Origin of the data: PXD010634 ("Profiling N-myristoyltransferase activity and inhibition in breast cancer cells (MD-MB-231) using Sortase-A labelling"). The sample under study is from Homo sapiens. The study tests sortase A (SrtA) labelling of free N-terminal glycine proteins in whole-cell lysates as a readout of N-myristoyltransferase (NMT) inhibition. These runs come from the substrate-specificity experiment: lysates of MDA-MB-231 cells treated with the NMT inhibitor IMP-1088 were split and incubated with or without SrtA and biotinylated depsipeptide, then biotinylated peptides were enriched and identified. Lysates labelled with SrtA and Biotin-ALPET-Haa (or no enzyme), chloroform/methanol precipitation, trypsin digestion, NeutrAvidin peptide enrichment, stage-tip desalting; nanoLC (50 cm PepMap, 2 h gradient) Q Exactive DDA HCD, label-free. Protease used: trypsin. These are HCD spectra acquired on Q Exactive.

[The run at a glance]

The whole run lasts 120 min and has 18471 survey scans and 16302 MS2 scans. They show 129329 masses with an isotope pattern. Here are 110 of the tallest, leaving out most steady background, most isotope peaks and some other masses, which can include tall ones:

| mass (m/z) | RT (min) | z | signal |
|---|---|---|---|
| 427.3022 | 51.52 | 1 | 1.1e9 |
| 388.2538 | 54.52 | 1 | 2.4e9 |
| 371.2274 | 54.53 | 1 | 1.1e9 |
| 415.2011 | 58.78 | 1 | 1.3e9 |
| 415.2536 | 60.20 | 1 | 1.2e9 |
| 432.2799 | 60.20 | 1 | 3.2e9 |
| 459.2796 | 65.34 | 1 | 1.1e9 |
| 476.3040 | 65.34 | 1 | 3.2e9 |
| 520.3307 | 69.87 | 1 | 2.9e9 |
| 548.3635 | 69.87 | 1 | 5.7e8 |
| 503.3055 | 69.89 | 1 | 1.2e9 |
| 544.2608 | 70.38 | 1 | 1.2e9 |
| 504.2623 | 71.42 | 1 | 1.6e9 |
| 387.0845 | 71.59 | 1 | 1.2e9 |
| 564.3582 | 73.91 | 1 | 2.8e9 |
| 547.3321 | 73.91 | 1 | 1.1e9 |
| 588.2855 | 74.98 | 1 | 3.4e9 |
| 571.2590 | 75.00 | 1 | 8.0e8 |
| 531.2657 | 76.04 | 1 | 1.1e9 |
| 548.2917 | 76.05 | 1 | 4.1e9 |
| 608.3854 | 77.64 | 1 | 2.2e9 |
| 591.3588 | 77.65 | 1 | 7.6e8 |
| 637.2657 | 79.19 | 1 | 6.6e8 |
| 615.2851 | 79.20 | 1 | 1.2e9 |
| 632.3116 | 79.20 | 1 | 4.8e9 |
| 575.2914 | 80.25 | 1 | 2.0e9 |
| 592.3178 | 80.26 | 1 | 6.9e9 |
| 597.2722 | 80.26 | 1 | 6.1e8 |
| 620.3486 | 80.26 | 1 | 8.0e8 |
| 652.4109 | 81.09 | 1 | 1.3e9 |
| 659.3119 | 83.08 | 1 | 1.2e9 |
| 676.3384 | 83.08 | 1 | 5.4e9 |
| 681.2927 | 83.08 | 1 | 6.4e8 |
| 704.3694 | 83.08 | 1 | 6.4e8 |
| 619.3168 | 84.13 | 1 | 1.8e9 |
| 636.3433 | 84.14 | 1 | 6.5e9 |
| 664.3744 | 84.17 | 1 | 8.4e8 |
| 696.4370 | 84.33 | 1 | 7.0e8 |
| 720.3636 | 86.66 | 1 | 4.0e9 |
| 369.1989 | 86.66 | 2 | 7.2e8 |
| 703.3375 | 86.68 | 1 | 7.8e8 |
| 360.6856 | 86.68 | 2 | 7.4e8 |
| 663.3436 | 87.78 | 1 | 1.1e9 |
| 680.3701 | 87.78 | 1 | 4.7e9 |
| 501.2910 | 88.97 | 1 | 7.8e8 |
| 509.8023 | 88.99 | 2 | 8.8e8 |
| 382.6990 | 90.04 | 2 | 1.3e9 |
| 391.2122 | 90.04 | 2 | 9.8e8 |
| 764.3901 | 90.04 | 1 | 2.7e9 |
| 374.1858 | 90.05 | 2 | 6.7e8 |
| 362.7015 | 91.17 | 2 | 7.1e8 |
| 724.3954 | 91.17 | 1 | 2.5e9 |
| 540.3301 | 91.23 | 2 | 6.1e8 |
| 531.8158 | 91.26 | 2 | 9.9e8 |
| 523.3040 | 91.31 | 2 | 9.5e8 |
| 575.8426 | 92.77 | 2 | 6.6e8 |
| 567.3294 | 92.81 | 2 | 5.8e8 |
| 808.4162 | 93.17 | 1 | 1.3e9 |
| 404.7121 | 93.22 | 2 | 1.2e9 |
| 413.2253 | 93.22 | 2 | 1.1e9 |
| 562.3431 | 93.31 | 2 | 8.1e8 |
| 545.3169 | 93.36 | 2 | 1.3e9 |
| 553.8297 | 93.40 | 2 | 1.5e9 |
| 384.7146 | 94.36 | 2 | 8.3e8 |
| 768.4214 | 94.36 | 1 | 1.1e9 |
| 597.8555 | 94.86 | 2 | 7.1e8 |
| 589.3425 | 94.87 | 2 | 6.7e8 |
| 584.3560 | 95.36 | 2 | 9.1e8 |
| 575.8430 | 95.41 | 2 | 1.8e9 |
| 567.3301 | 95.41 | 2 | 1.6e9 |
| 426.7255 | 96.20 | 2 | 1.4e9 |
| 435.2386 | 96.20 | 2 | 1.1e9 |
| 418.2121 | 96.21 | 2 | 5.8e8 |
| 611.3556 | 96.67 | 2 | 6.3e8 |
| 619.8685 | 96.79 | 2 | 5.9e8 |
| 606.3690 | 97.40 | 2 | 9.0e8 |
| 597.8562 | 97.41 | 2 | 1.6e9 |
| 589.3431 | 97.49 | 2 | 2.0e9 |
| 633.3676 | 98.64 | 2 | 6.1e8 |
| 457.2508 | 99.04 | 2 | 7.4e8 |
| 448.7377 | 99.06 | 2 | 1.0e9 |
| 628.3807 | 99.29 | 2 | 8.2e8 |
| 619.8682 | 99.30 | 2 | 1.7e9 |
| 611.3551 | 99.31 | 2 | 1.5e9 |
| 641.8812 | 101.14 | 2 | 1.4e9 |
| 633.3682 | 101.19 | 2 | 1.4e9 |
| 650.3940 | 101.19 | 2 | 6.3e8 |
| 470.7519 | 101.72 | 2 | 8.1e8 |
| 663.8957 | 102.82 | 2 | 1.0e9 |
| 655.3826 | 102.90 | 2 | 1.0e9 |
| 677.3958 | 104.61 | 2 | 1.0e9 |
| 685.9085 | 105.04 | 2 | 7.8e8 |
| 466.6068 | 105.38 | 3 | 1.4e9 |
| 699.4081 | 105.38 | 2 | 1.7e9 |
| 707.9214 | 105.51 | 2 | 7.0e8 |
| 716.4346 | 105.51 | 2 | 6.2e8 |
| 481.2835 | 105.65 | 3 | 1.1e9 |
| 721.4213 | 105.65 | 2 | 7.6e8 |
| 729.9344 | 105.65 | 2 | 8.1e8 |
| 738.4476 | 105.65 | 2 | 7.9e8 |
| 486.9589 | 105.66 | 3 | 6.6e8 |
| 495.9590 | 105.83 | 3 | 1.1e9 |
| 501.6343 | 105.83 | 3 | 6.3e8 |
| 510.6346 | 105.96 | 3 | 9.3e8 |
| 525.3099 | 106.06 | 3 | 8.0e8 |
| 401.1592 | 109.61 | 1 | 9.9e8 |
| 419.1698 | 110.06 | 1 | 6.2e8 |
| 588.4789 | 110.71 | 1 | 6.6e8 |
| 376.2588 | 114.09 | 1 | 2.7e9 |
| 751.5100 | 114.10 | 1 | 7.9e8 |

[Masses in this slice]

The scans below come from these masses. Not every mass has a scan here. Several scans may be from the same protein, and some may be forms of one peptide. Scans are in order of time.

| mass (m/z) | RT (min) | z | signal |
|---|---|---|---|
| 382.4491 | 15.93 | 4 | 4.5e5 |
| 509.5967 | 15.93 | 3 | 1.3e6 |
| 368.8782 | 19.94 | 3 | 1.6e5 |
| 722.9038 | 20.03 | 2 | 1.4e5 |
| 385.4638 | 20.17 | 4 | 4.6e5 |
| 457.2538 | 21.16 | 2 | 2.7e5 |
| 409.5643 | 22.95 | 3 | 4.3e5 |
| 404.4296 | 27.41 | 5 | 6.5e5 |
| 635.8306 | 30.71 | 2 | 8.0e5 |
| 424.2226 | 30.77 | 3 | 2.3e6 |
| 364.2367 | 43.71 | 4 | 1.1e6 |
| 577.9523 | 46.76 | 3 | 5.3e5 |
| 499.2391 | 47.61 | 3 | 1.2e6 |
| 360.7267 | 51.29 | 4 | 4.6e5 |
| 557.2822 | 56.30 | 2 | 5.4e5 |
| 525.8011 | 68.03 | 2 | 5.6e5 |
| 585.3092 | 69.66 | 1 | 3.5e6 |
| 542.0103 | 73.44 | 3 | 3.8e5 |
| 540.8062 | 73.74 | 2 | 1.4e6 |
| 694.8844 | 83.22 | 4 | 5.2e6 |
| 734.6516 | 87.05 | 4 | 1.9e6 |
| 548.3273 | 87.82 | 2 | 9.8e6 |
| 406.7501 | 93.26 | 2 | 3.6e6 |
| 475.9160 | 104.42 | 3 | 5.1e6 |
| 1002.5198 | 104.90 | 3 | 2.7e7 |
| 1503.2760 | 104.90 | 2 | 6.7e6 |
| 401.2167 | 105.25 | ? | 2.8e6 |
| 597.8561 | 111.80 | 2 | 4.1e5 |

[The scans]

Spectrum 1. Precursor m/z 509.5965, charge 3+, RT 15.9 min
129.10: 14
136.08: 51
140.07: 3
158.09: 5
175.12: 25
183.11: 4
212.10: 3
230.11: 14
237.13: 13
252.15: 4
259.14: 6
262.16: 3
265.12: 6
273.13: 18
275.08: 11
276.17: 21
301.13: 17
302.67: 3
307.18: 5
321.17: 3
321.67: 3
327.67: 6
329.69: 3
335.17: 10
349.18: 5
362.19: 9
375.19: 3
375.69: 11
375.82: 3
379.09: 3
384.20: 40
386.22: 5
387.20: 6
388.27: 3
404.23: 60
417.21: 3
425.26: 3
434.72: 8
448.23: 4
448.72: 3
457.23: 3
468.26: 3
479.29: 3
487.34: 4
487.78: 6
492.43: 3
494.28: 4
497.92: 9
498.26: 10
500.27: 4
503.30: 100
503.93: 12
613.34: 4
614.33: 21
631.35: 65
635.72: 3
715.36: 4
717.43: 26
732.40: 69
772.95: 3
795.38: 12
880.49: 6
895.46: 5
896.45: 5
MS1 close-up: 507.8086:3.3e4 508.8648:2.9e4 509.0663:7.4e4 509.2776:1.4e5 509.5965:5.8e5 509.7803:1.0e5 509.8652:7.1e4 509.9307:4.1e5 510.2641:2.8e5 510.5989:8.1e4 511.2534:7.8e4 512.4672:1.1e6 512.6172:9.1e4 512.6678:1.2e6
Sequence: KKNC[+57.0215]TYTQVQTR (near certain)
Fragment ions:
  503.30 y4
  732.40 y6
  631.35 y5
  404.23 y3
  136.08 immonium Y
  175.12 y1
  614.33 y5-NH3
  276.17 y2
  129.10 b2 2+
  230.11 internal TQ
  237.13 internal TY-CO
  795.38 b6
  503.93 parent-NH3 3+
  275.08 internal NC[+57.0215]
  259.14 y2-NH3
  265.12 internal TY
  387.20 y3-NH3
  386.22 y3-H2O
  307.18 y5-H2O 2+
  895.46 y7
  158.09 y1-NH3
  896.45 b7
  613.34 y5-H2O
  715.36 y6-NH3
  448.23 y7 2+
  252.15 y4 2+
  448.72 b7 2+
  212.10 internal TQ-H2O

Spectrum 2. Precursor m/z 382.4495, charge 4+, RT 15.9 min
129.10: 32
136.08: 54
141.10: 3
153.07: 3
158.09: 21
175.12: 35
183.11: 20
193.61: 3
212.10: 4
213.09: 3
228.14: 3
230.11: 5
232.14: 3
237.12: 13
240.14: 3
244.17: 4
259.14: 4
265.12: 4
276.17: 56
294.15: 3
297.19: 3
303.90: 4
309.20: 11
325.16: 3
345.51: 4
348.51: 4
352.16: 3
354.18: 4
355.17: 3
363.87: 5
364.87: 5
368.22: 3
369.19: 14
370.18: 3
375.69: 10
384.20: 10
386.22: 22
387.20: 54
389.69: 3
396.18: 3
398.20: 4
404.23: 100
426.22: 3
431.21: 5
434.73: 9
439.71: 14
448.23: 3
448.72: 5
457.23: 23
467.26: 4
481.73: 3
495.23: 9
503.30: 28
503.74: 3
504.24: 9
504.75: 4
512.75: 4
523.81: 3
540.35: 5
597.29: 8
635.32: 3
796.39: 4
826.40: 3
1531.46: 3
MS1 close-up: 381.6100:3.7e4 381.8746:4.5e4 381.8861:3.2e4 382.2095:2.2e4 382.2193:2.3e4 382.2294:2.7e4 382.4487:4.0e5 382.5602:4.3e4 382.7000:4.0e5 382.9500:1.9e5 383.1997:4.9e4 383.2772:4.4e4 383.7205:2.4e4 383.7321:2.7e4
The same neutral mass as scan 1, at another charge and at about the same time. Recurring here: that scan's b2 2+, b7 2+, y1, y2, y3, y4 and y7 2+.
Sequence: KKNC[+57.0215]TYTQVQTR (near certain)
Fragment ions:
  404.23 y3
  276.17 y2
  387.20 y3-NH3
  136.08 immonium Y
  175.12 y1
  129.10 b2 2+
  503.30 y4
  386.22 y3-H2O
  158.09 y1-NH3
  439.71 b7-H2O 2+
  237.12 internal TY-CO
  504.24 b8-NH3 2+
  448.72 b7 2+
  230.11 internal TQ
  259.14 y2-NH3
  212.10 internal TQ-H2O
  512.75 b8 2+
  265.12 internal TY
  398.20 b6 2+
  193.61 y3-H2O 2+
  228.14 internal QV
  448.23 y7 2+
  503.74 b8-H2O 2+

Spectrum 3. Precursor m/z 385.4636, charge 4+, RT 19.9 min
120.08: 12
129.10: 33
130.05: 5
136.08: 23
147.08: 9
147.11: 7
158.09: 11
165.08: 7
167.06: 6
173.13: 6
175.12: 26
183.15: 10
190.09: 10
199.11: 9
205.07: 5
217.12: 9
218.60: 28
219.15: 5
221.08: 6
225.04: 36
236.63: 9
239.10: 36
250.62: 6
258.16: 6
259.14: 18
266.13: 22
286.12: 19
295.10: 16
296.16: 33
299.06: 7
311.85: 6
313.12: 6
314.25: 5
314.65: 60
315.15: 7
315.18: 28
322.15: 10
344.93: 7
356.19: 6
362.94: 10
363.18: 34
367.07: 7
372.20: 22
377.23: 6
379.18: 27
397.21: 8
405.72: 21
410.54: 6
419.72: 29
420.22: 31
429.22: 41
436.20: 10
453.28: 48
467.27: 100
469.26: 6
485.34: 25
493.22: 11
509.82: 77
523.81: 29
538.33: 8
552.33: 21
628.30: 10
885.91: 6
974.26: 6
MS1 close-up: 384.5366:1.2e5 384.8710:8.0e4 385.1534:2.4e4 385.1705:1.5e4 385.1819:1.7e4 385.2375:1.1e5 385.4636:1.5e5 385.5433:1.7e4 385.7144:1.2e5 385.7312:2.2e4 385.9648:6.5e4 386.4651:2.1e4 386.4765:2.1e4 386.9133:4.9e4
Sequence: LR[+28.0313]GPGGPRGGLGGGM[+15.9949]R (long shot) or LRGPGGPR[+28.0313]GGLGGGM[+15.9949]R (long shot)
Fragment ions under the best match:
  467.27 b10 2+
  429.22 y5-CH4SO
  523.81 b11 2+
  218.60 y4 2+
  315.18 y3-CH4SO
  379.18 y3
  175.12 y1
  372.20 y4-CH4SO
  552.33 b12 2+
  158.09 y1-NH3
  493.22 y5
  322.15 y2
  436.20 y4
  190.09 y3 2+
  258.16 y2-CH4SO
  311.85 b10 3+

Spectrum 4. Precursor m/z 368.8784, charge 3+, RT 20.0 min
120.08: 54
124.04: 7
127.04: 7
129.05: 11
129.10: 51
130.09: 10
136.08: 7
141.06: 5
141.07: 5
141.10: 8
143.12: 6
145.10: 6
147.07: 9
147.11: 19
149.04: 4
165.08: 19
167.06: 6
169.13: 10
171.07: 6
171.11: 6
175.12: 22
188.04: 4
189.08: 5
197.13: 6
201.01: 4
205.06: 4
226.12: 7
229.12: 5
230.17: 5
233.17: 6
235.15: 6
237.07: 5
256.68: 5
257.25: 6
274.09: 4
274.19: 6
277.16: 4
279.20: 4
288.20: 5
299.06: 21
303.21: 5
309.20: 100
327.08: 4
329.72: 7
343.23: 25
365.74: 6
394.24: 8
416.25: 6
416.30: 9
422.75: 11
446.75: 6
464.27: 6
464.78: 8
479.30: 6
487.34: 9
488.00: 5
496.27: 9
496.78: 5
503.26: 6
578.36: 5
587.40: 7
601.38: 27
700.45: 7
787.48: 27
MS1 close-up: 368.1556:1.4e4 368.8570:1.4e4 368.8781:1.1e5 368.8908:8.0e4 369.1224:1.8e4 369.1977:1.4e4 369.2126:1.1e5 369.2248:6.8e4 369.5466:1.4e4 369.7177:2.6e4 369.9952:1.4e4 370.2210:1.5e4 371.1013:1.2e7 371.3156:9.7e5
Sequence: IGM[+15.9949]SVNAIRK (near certain)
Fragment ions:
  129.10 y1-H2O
  601.38 y5
  787.48 y7
  147.11 y1
  130.09 y1-NH3
  496.27 y9 2+
  416.30 y3
  487.34 y4
  394.24 y7 2+
  700.45 y6
  464.27 y9-CH4SO 2+
  171.11 b2
  143.12 a2
  303.21 y2

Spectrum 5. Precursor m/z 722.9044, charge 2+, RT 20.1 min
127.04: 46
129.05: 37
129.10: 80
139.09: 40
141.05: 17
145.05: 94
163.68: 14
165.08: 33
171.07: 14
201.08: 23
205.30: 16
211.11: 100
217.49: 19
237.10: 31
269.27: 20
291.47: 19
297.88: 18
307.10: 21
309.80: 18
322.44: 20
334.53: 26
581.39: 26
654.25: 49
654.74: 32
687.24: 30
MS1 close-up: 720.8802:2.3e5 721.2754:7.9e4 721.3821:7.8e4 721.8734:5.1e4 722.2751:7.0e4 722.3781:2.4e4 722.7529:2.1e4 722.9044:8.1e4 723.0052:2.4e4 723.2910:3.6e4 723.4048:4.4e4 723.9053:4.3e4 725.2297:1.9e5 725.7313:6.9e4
Sequence: unknown

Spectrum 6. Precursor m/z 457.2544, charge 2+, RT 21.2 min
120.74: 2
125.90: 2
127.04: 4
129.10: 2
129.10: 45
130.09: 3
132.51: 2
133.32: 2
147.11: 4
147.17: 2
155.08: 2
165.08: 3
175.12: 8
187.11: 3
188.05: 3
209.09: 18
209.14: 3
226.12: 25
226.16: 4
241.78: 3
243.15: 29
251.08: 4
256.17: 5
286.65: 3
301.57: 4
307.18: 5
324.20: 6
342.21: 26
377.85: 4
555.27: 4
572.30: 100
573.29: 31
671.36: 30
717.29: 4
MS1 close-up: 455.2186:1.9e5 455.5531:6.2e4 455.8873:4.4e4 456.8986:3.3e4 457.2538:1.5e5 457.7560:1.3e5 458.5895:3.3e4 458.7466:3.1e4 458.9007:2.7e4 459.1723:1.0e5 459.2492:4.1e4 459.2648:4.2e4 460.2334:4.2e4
Sequence: NKVPWNR (very likely)
Fragment ions:
  572.30 y4
  671.36 y5
  243.15 b2
  342.21 b3
  226.12 b2-NH3
  175.12 y1
  324.20 b3-H2O
  555.27 y4-NH3
  286.65 y4 2+

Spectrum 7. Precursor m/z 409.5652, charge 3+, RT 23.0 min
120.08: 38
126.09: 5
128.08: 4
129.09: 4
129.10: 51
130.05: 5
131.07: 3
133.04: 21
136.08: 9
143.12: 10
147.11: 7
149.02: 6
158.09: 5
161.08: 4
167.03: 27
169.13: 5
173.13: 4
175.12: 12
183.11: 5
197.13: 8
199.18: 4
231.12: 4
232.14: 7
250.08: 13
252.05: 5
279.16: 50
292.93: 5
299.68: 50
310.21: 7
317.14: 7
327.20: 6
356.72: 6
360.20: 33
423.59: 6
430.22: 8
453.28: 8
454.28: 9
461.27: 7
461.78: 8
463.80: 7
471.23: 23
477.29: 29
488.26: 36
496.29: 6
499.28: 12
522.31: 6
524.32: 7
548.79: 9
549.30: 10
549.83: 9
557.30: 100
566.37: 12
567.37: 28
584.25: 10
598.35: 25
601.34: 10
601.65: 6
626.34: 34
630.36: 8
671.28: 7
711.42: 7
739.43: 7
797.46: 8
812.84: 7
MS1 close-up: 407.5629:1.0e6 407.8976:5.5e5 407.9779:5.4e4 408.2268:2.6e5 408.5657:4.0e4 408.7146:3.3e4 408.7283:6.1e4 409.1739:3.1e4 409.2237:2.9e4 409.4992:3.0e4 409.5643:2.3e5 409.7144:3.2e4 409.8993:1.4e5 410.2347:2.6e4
Sequence: LC[+57.0215]RPVLQQGR (near certain)
Fragment ions:
  557.30 y9 2+
  488.26 y4
  626.34 b5
  360.20 y3
  477.29 y8 2+
  598.35 a5
  471.23 y4-NH3
  133.04 immonium C(cam)
  175.12 y1
  549.30 y9-NH3 2+ isotope
  601.34 y5
  548.79 y9-NH3 2+
  797.46 y7
  430.22 b3
  232.14 y2
  310.21 internal PVL
  739.43 b6
  158.09 y1-NH3

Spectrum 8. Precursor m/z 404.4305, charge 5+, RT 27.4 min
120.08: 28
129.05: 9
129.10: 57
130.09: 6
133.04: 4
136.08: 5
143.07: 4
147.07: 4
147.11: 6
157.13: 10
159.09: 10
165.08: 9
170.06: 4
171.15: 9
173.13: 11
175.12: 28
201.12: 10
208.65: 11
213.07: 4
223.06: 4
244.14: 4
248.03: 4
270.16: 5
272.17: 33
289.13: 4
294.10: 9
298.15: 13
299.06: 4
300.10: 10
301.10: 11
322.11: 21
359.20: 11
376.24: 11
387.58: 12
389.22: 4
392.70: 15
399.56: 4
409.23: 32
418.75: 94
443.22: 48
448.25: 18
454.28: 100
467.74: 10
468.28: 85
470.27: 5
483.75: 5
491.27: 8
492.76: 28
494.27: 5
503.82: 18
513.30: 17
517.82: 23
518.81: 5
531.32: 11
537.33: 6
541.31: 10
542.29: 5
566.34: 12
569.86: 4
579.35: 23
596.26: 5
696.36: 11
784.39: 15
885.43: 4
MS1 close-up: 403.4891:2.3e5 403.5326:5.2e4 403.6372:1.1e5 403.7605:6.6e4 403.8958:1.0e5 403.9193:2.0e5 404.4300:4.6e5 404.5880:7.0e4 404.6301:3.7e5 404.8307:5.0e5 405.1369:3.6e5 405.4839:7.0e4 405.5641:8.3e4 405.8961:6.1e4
Sequence: GRRPGVGVGVVVTSC[+57.0215]KHPR (near certain)
Fragment ions:
  418.75 b9 2+
  468.28 b10 2+
  443.22 y7 2+
  272.17 y2
  409.23 y3
  175.12 y1
  492.76 y8 2+
  517.82 b11 2+
  392.70 y6 2+
  784.39 y6
  173.13 internal VT-CO
  201.12 internal VT
  537.33 y4
  483.75 y8-H2O 2+
  542.29 y9 2+
  885.43 y7
  133.04 immonium C(cam)
  289.13 internal C[+57.0215]K

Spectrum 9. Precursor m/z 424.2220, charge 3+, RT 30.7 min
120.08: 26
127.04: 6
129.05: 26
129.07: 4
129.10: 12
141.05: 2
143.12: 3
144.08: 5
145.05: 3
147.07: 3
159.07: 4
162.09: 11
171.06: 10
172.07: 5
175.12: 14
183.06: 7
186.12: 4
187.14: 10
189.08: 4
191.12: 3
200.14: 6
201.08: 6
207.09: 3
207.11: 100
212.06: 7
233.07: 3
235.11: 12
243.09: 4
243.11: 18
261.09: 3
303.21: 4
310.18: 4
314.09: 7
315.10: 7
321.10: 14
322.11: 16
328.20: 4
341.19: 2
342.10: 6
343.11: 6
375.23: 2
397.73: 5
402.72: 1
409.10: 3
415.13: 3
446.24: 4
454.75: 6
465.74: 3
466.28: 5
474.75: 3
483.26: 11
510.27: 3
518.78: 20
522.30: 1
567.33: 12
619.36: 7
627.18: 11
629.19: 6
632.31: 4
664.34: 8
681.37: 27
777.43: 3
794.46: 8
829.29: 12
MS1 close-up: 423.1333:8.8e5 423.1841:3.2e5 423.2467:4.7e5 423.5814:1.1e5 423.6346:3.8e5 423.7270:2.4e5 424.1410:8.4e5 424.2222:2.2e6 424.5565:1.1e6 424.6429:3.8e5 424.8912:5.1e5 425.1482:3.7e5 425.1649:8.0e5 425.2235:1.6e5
Sequence: SFAGNLNTYKR (near certain)
Fragment ions:
  207.11 a2
  681.37 y5
  120.08 immonium F
  518.78 y9 2+
  243.11 internal AGN
  175.12 y1
  567.33 y4
  235.11 b2
  483.26 y8 2+
  794.46 y6
  664.34 y5-NH3
  454.75 y7 2+
  172.07 internal GN
  397.73 y6 2+
  466.28 y3
  129.07 internal AG
  446.24 y7-NH3 2+
  303.21 y2
  510.27 y9-NH3 2+
  474.75 y8-NH3 2+
  777.43 y6-NH3
  341.19 y5 2+

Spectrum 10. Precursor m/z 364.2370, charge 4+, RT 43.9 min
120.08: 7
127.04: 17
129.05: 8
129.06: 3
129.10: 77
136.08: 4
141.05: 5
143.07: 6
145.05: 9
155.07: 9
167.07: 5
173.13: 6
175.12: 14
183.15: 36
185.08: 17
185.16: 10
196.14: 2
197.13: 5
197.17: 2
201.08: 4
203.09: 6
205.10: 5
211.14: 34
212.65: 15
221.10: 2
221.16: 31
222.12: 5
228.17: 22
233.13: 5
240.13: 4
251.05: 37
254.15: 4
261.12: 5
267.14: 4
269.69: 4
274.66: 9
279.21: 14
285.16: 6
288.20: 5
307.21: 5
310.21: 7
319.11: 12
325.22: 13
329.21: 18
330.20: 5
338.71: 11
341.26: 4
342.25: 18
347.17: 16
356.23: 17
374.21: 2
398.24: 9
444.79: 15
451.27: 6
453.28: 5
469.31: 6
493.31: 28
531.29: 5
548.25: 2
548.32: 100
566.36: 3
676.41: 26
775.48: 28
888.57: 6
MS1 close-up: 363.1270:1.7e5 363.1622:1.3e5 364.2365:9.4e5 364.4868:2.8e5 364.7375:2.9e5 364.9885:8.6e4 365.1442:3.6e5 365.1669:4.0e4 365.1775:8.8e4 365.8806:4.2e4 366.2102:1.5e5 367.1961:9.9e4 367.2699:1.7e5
Sequence: VKQLPLVKPYLR (near certain)
Fragment ions:
  548.32 y4
  211.14 b2-NH3
  493.31 y8 2+
  775.48 y6
  676.41 y5
  228.17 b2
  329.21 y8 3+
  356.23 b3
  444.79 y7 2+
  175.12 y1
  325.22 internal VKP
  338.71 y5 2+
  274.66 y4 2+
  310.21 internal PLV
  451.27 y3
  469.31 b4
  888.57 y7
  531.29 y4-NH3
  288.20 y2
  261.12 internal PY
  233.13 internal PY-CO
  330.20 y5-NH3 2+
  341.26 internal LVK
  136.08 immonium Y
  566.36 b5
  374.21 internal PYL

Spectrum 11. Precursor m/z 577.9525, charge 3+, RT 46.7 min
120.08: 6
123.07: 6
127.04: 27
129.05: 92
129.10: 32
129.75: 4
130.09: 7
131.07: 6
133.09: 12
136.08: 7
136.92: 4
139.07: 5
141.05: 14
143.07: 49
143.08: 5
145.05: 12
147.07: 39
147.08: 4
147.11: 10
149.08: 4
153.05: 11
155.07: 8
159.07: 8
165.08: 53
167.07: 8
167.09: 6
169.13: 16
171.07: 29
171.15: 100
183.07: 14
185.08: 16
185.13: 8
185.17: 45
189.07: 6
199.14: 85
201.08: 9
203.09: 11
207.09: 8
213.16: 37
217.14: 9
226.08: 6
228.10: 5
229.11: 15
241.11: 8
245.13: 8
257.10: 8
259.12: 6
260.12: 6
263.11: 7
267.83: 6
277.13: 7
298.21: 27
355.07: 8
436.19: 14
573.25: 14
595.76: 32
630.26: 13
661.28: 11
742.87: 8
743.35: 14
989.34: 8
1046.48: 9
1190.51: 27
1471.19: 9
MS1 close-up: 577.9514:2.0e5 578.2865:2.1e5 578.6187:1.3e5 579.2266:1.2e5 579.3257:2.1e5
Sequence: VVVLMGSTSDLGHC[+57.0215]EK (near certain)
Fragment ions:
  171.15 a2
  199.14 b2
  595.76 y11 2+
  129.10 y1-H2O
  298.21 b3
  1190.51 y11
  436.19 y3
  573.25 y4
  743.35 y6
  630.26 y5
  661.28 y12 2+
  147.11 y1
  130.09 y1-NH3

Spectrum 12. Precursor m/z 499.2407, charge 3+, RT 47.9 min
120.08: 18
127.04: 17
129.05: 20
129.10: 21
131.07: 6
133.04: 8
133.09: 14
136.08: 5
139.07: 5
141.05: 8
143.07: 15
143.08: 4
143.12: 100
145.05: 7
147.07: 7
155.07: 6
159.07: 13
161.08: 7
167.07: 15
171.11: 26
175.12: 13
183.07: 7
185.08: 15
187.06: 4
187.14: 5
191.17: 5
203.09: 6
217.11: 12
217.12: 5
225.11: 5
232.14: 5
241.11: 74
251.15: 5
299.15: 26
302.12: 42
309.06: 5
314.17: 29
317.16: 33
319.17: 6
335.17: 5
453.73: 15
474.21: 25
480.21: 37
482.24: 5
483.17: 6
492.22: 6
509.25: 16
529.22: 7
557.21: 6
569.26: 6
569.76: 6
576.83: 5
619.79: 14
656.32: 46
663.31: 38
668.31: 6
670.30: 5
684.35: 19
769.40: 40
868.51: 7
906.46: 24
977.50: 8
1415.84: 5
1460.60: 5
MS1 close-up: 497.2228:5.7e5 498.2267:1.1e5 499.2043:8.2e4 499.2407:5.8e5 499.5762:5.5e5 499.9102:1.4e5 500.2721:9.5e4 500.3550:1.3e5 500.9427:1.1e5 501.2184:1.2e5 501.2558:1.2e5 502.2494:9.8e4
Sequence: AVSTC[+57.0215]AHLFW[+3.9949]SGR (very likely)
Fragment ions:
  143.12 a2
  656.32 y5
  769.40 y6
  663.31 y11 2+
  171.11 b2
  906.46 y7
  120.08 immonium F
  509.25 y4
  453.73 y7 2+
  619.79 y10 2+
  175.12 y1
  133.04 immonium C(cam)
  977.50 y8
  319.17 y3
  569.76 y9 2+ isotope
  569.26 y9 2+
  492.22 y4-NH3
  232.14 y2

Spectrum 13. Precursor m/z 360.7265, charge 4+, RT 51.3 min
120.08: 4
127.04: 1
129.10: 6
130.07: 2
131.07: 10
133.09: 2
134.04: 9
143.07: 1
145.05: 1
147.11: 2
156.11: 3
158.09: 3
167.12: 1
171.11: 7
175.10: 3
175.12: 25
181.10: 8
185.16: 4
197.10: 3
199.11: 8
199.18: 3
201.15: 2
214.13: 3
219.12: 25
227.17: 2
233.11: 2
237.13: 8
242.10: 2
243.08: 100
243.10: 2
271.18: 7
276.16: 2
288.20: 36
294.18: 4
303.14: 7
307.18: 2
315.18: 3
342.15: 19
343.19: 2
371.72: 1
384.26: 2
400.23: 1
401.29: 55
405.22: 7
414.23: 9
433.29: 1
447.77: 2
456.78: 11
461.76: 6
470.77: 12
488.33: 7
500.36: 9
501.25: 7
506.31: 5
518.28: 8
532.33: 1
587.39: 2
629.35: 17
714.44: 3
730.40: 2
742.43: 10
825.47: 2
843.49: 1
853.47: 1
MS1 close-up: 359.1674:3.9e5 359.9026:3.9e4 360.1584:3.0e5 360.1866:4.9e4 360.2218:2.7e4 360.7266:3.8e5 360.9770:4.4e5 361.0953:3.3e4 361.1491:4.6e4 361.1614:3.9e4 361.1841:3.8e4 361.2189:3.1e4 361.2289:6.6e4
Sequence: GRTWKPTLVILR (near certain)
Fragment ions:
  401.29 y3
  288.20 y2
  175.12 y1
  629.35 b5
  470.77 b8 2+
  500.36 y4
  414.23 b7 2+
  271.18 y2-NH3
  501.25 b4
  405.22 b7-H2O 2+
  461.76 b8-H2O 2+
  197.10 b2-NH3
  315.18 b3
  214.13 b2
  158.09 b3 2+
  201.15 y3 2+
  384.26 y3-NH3

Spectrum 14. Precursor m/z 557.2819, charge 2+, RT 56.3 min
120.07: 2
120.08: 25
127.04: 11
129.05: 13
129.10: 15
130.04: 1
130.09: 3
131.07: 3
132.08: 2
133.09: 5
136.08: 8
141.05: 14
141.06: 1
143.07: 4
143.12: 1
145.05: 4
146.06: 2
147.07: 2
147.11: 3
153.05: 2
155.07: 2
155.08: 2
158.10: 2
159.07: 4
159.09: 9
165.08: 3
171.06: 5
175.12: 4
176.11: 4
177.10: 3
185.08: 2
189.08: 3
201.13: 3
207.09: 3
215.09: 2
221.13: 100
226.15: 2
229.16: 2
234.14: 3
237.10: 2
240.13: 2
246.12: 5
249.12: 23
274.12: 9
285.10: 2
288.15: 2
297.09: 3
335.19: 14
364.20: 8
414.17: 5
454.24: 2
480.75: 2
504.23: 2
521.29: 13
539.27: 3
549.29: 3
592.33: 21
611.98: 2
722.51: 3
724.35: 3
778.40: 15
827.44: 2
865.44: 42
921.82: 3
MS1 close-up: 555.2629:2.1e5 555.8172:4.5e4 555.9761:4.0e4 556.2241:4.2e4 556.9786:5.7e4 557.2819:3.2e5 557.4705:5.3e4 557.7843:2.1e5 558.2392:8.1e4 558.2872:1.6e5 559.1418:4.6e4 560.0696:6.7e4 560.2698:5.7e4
Sequence: TFSWASVTSK (near certain)
Fragment ions:
  221.13 a2
  865.44 y8
  120.08 immonium F
  249.12 b2
  592.33 y6
  778.40 y7
  129.10 y1-H2O
  335.19 y3
  521.29 y5
  159.09 immonium W
  274.12 internal SW
  246.12 internal SW-CO
  234.14 y2
  147.11 y1
  130.09 y1-NH3
  504.23 b4-H2O
  288.15 y6-NH3 2+

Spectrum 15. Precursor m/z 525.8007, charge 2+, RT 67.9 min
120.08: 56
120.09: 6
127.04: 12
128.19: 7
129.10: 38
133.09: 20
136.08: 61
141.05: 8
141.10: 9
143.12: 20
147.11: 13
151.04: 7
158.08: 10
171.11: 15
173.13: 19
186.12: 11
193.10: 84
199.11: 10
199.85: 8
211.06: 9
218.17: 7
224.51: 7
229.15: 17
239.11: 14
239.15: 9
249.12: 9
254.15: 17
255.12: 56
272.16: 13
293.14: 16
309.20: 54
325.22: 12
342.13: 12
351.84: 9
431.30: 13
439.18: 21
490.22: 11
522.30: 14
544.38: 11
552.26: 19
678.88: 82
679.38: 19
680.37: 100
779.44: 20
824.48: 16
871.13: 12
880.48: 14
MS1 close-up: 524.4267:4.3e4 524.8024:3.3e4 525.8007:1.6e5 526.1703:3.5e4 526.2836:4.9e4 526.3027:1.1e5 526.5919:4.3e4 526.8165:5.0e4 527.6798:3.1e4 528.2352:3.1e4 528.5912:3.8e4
Sequence: GLTVSALFSR (very likely)
Fragment ions:
  680.37 y6
  120.08 immonium F
  143.12 a2
  779.44 y7
  254.15 b3-H2O
  171.11 b2
  880.48 y8
  522.30 y4
  272.16 b3

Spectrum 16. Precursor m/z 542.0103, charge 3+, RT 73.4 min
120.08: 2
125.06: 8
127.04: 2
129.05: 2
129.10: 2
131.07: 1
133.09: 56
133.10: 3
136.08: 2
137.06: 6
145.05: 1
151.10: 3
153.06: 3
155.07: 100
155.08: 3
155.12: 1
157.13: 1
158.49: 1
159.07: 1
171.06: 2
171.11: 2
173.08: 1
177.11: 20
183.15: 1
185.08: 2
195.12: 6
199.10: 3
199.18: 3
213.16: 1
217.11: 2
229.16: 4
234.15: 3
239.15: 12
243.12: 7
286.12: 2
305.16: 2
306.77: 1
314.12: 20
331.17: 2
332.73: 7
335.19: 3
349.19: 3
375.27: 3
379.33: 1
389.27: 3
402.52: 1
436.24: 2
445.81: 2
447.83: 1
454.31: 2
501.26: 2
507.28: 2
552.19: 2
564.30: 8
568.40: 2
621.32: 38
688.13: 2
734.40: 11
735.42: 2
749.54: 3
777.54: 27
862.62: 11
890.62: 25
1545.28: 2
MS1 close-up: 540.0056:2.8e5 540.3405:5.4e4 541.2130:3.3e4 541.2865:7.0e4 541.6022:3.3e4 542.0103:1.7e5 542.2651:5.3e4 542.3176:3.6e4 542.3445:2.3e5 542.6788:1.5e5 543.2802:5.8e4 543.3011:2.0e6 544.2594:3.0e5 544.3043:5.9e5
Sequence: LAIRIPLLIGGATTSK (near certain)
Fragment ions:
  621.32 y7
  777.54 b7
  890.62 b8
  734.40 y8
  862.62 a8
  564.30 y6
  332.73 b6 2+
  234.15 y2
  389.27 b7 2+
  335.19 y3
  749.54 a7
  436.24 y4
  445.81 b8 2+
  454.31 b4
  129.10 y1-H2O
  507.28 y5
  157.13 a2

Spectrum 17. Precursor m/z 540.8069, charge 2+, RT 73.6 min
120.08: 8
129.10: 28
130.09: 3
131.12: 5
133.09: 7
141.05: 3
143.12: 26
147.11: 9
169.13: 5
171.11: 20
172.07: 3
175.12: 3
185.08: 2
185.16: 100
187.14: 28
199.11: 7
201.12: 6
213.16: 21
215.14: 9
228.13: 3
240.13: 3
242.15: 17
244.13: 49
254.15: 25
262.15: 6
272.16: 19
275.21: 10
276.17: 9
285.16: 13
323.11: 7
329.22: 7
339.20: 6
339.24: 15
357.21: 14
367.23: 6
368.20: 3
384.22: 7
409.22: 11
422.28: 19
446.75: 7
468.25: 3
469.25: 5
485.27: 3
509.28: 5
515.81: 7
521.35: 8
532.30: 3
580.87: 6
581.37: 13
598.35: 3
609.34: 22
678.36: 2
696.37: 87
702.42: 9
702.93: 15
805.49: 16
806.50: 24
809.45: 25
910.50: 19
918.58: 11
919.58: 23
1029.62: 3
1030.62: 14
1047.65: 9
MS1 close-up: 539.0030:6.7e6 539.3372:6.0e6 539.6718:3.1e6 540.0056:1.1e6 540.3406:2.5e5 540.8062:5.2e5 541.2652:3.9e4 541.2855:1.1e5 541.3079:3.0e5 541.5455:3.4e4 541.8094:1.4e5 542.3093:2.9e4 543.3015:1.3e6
Sequence: GLTISSLFSR (near certain)
Fragment ions:
  696.37 y6
  143.12 a2
  254.15 b3-H2O
  809.45 y7
  609.34 y5
  171.11 b2
  910.50 y8
  272.16 b3
  409.22 y3
  120.08 immonium F
  446.75 y8-H2O 2+
  367.23 b4-H2O
  262.15 y2
  532.30 parent-NH3 2+
  175.12 y1
  678.36 y6-H2O

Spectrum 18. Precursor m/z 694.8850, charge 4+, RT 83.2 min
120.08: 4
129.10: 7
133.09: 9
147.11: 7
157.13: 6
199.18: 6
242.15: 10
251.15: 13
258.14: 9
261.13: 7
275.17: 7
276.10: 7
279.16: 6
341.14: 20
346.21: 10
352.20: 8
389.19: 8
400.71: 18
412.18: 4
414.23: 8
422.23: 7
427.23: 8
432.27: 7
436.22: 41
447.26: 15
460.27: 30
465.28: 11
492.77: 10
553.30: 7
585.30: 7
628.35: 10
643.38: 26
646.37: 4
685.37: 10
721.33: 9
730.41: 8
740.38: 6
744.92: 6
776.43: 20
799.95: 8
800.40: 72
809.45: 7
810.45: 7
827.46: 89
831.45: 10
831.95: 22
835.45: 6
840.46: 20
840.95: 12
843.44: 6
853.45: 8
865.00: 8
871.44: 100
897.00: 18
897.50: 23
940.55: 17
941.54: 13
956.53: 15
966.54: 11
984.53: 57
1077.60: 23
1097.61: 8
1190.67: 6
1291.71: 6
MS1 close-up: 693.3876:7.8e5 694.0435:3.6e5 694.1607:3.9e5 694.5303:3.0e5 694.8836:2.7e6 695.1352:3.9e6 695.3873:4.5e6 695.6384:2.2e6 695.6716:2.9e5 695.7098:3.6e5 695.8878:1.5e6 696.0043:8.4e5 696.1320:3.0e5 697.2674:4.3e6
Sequence: RW[+3.9949]LPAGDALLQM[+15.9949]ITIHLPSPVTAQK (very likely)
Fragment ions:
  871.44 b8
  827.46 y8
  800.40 b7
  984.53 b9
  436.22 b8 2+
  460.27 b3
  643.38 y6
  1077.60 y10
  897.50 y16 2+ isotope
  831.95 y15-NH3 2+
  776.43 y14 2+
  341.14 internal PAGD
  840.46 y15 2+
  897.00 y16 2+
  400.71 b7 2+
  940.55 y9
  956.53 a9
  447.26 y4
  251.15 internal IH
  465.28 internal ITIH
  831.45 y15-H2O 2+
  492.77 b9 2+
  685.37 b6
  628.35 b5
  242.15 internal LQ
  346.21 y3
  258.14 y2-NH3
  730.41 y7
  352.20 internal TIH
  1097.61 b10
  389.19 internal LQM[+15.9949]
  865.00 y16-CH4SO 2+
  414.23 y8 2+
  432.27 a3
  276.10 internal QM[+15.9949]
  129.10 y1-H2O
  261.13 internal M[+15.9949]I
  147.11 y1
  809.45 y8-H2O
  275.17 y2
  553.30 internal PSPVTA
  279.16 b4 2+
  843.44 a8
  412.18 internal PAGDA
  646.37 y12 2+

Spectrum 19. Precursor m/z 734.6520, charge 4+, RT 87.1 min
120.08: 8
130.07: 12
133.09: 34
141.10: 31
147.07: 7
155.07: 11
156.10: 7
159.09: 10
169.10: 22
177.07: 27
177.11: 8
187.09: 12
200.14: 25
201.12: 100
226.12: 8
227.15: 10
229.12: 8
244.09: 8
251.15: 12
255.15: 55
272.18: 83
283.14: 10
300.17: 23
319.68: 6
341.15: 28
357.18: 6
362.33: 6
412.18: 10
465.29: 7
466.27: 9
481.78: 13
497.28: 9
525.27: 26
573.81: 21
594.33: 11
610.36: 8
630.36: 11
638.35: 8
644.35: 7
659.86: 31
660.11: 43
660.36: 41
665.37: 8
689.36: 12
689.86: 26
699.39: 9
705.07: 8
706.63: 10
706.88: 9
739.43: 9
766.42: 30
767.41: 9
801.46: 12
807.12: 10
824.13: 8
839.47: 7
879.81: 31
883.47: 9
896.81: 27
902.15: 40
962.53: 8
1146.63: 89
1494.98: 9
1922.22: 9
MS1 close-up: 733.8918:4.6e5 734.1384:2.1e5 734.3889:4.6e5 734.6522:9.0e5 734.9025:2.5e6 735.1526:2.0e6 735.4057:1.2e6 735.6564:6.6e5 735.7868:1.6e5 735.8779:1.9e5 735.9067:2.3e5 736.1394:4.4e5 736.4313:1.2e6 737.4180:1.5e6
Sequence: WLPAGDALLQM[+15.9949]ITIHLPSPVTAQKYR (very likely)
Fragment ions:
  1146.63 y10
  272.18 a2
  660.11 y24 4+ isotope
  660.36 y24 4+ 2nd isotope
  659.86 y24 4+
  766.42 y6
  341.15 internal PAGD
  525.27 internal PAGDAL
  300.17 b2
  573.81 y10 2+
  481.78 y8 2+
  594.33 y4
  630.36 y11 2+
  159.09 immonium W
  412.18 internal PAGDA
  466.27 y3
  244.09 internal AGD
  962.53 y8
  665.37 y5
  226.12 internal PAG
  357.18 internal GDAL

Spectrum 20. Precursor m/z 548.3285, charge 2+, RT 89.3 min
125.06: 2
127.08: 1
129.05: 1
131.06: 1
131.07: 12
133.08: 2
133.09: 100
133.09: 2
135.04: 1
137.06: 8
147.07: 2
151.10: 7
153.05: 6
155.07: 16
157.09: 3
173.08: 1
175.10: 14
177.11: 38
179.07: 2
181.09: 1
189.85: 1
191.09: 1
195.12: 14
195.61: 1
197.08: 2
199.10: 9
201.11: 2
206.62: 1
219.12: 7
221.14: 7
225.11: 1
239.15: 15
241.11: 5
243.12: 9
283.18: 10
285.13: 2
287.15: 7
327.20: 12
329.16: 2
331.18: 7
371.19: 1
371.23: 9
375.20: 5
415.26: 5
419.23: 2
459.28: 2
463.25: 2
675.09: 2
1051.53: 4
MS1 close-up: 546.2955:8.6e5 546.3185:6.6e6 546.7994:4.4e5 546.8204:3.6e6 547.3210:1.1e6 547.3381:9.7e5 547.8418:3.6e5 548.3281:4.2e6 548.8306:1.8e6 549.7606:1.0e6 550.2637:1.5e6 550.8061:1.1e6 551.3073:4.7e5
Sequence: no confident match

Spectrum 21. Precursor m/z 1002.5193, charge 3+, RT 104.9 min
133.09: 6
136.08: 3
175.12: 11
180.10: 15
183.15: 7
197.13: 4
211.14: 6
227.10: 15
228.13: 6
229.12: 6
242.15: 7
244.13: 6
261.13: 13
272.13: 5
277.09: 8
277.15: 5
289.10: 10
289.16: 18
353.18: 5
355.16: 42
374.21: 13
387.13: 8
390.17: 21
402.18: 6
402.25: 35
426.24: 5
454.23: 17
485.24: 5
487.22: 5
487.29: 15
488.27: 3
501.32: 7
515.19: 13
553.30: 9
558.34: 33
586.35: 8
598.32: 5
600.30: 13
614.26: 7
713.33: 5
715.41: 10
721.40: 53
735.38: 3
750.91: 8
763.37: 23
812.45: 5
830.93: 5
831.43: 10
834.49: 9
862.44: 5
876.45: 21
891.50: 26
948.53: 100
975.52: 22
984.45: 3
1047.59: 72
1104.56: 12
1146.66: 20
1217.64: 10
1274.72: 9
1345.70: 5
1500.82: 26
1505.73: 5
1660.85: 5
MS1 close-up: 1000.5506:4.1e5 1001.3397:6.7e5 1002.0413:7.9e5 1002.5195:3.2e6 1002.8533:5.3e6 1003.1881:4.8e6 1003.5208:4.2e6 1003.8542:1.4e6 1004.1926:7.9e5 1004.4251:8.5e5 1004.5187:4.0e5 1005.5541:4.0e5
Sequence: LM[+15.9949]EPIYLVEIQC[+57.0215]PEQVVGGIYGVLNR (near certain)
Fragment ions:
  948.53 y9
  1047.59 y10
  721.40 y6
  355.16 internal PEQ
  402.25 y3
  558.34 y5
  1500.82 y14
  891.50 y8
  763.37 b6
  975.52 b8
  390.17 b3
  876.45 b7
  1146.66 y11
  289.16 y2
  454.23 internal PEQV
  227.10 internal EP
  487.29 internal PIYL
  515.19 internal QC[+57.0215]PE
  374.21 internal PIY
  261.13 b2
  600.30 b5
  1104.56 b9
  175.12 y1
  289.10 internal QC[+57.0215]
  1217.64 b10
  715.41 internal PIYLVE
  831.43 y15 2+ isotope
  834.49 y7
  1274.72 y12
  553.30 internal PEQVV
  387.13 internal C[+57.0215]PE
  277.09 internal M[+15.9949]E
  750.91 y14 2+
  501.32 y4
  183.15 internal PI-CO
  242.15 internal IQ
  211.14 internal PI
  402.18 internal IQC[+57.0215]
  229.12 internal VE
  228.13 internal QV
  1505.73 b12
  487.22 b4
  272.13 y2-NH3
  812.45 b7-CH4SO
  1660.85 y15
  830.93 y15 2+
  277.15 internal IY
  1345.70 b11
  197.13 b2-CH4SO
  735.38 a6
  136.08 immonium Y

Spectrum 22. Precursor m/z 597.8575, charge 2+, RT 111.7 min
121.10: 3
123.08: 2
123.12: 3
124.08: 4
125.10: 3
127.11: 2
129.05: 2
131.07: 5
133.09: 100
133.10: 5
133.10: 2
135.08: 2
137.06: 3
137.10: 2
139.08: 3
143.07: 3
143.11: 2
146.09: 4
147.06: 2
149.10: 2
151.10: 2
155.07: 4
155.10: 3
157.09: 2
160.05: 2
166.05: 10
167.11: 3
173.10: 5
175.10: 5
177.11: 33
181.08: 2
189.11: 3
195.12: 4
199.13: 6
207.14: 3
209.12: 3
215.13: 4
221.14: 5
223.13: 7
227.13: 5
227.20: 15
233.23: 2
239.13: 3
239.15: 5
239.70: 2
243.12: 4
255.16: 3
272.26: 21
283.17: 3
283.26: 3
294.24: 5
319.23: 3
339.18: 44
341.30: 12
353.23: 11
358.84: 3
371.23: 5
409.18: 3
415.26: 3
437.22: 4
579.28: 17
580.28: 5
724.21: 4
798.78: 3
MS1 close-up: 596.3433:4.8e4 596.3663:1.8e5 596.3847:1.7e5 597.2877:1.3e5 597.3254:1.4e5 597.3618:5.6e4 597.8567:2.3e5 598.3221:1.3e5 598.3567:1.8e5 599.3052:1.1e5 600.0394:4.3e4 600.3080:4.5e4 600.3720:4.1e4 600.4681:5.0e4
Sequence: unidentified

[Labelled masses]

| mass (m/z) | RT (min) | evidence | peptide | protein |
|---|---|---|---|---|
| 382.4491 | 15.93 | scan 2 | KKNC[+57.0215]TYTQVQTR | TCEA1 (or a close relative) |
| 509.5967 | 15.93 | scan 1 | KKNC[+57.0215]TYTQVQTR | TCEA1 (or a close relative) |
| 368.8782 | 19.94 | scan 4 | IGM[+15.9949]SVNAIRK | TCEA1 |
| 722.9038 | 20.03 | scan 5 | unlabelled | - |
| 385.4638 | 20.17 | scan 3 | LR[+28.0313]GPGGPRGGLGGGM[+15.9949]R (only a guess) | G3BP1, if the peptide is right |
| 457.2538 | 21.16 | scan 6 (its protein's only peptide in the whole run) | NKVPWNR | MAPK1 (rests on one peptide) |
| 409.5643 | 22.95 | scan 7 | LC[+57.0215]RPVLQQGR | CLTC |
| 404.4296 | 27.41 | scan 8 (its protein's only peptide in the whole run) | GRRPGVGVGVVVTSC[+57.0215]KHPR | NUDT15 (rests on one peptide) |
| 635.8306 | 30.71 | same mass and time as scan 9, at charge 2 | SFAGNLNTYKR | PFKP |
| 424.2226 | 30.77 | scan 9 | SFAGNLNTYKR | PFKP |
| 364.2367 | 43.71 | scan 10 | VKQLPLVKPYLR | CLTC |
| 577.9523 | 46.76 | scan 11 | VVVLMGSTSDLGHC[+57.0215]EK | PAICS |
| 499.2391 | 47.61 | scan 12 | AVSTC[+57.0215]AHLFW[+3.9949]SGR | VPS35 |
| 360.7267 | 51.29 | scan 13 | GRTWKPTLVILR | ARPC1B |
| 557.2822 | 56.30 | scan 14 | TFSWASVTSK | G3BP1 |
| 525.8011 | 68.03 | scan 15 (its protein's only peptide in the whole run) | GLTVSALFSR | ARF5 (rests on one peptide) |
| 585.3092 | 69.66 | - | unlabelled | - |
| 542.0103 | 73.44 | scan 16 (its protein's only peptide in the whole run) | LAIRIPLLIGGATTSK | MTR (rests on one peptide) |
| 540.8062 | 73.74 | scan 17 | GLTISSLFSR | ARF4 |
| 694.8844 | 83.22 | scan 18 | RW[+3.9949]LPAGDALLQM[+15.9949]ITIHLPSPVTAQK | EEF2 |
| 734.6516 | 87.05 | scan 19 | WLPAGDALLQM[+15.9949]ITIHLPSPVTAQKYR | EEF2 |
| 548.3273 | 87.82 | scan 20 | unlabelled | - |
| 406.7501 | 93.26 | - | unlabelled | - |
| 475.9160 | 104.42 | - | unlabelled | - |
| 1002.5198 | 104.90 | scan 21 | LM[+15.9949]EPIYLVEIQC[+57.0215]PEQVVGGIYGVLNR | EEF2 |
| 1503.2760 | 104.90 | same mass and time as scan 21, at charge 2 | LM[+15.9949]EPIYLVEIQC[+57.0215]PEQVVGGIYGVLNR | EEF2 |
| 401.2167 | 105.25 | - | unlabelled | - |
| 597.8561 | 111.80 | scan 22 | unlabelled | - |

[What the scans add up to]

- Scans 1, 2 and 4: 2 peptides of Transcription elongation factor A protein 1 (TCEA1, P23193). These scans cover residues 46-55 and 268-279 of its 301 residues. 1 of the peptides could also come from a close relative.
- Scans 7 and 10: 2 peptides of Clathrin heavy chain 1 (CLTC, Q00610). These scans cover residues 435-444 and 1442-1453 of its 1675 residues.
- Scans 18, 19 and 21: 3 peptides of Elongation factor 2 (EEF2, P13639). These scans cover residues 342-368 and 740-765 of its 858 residues.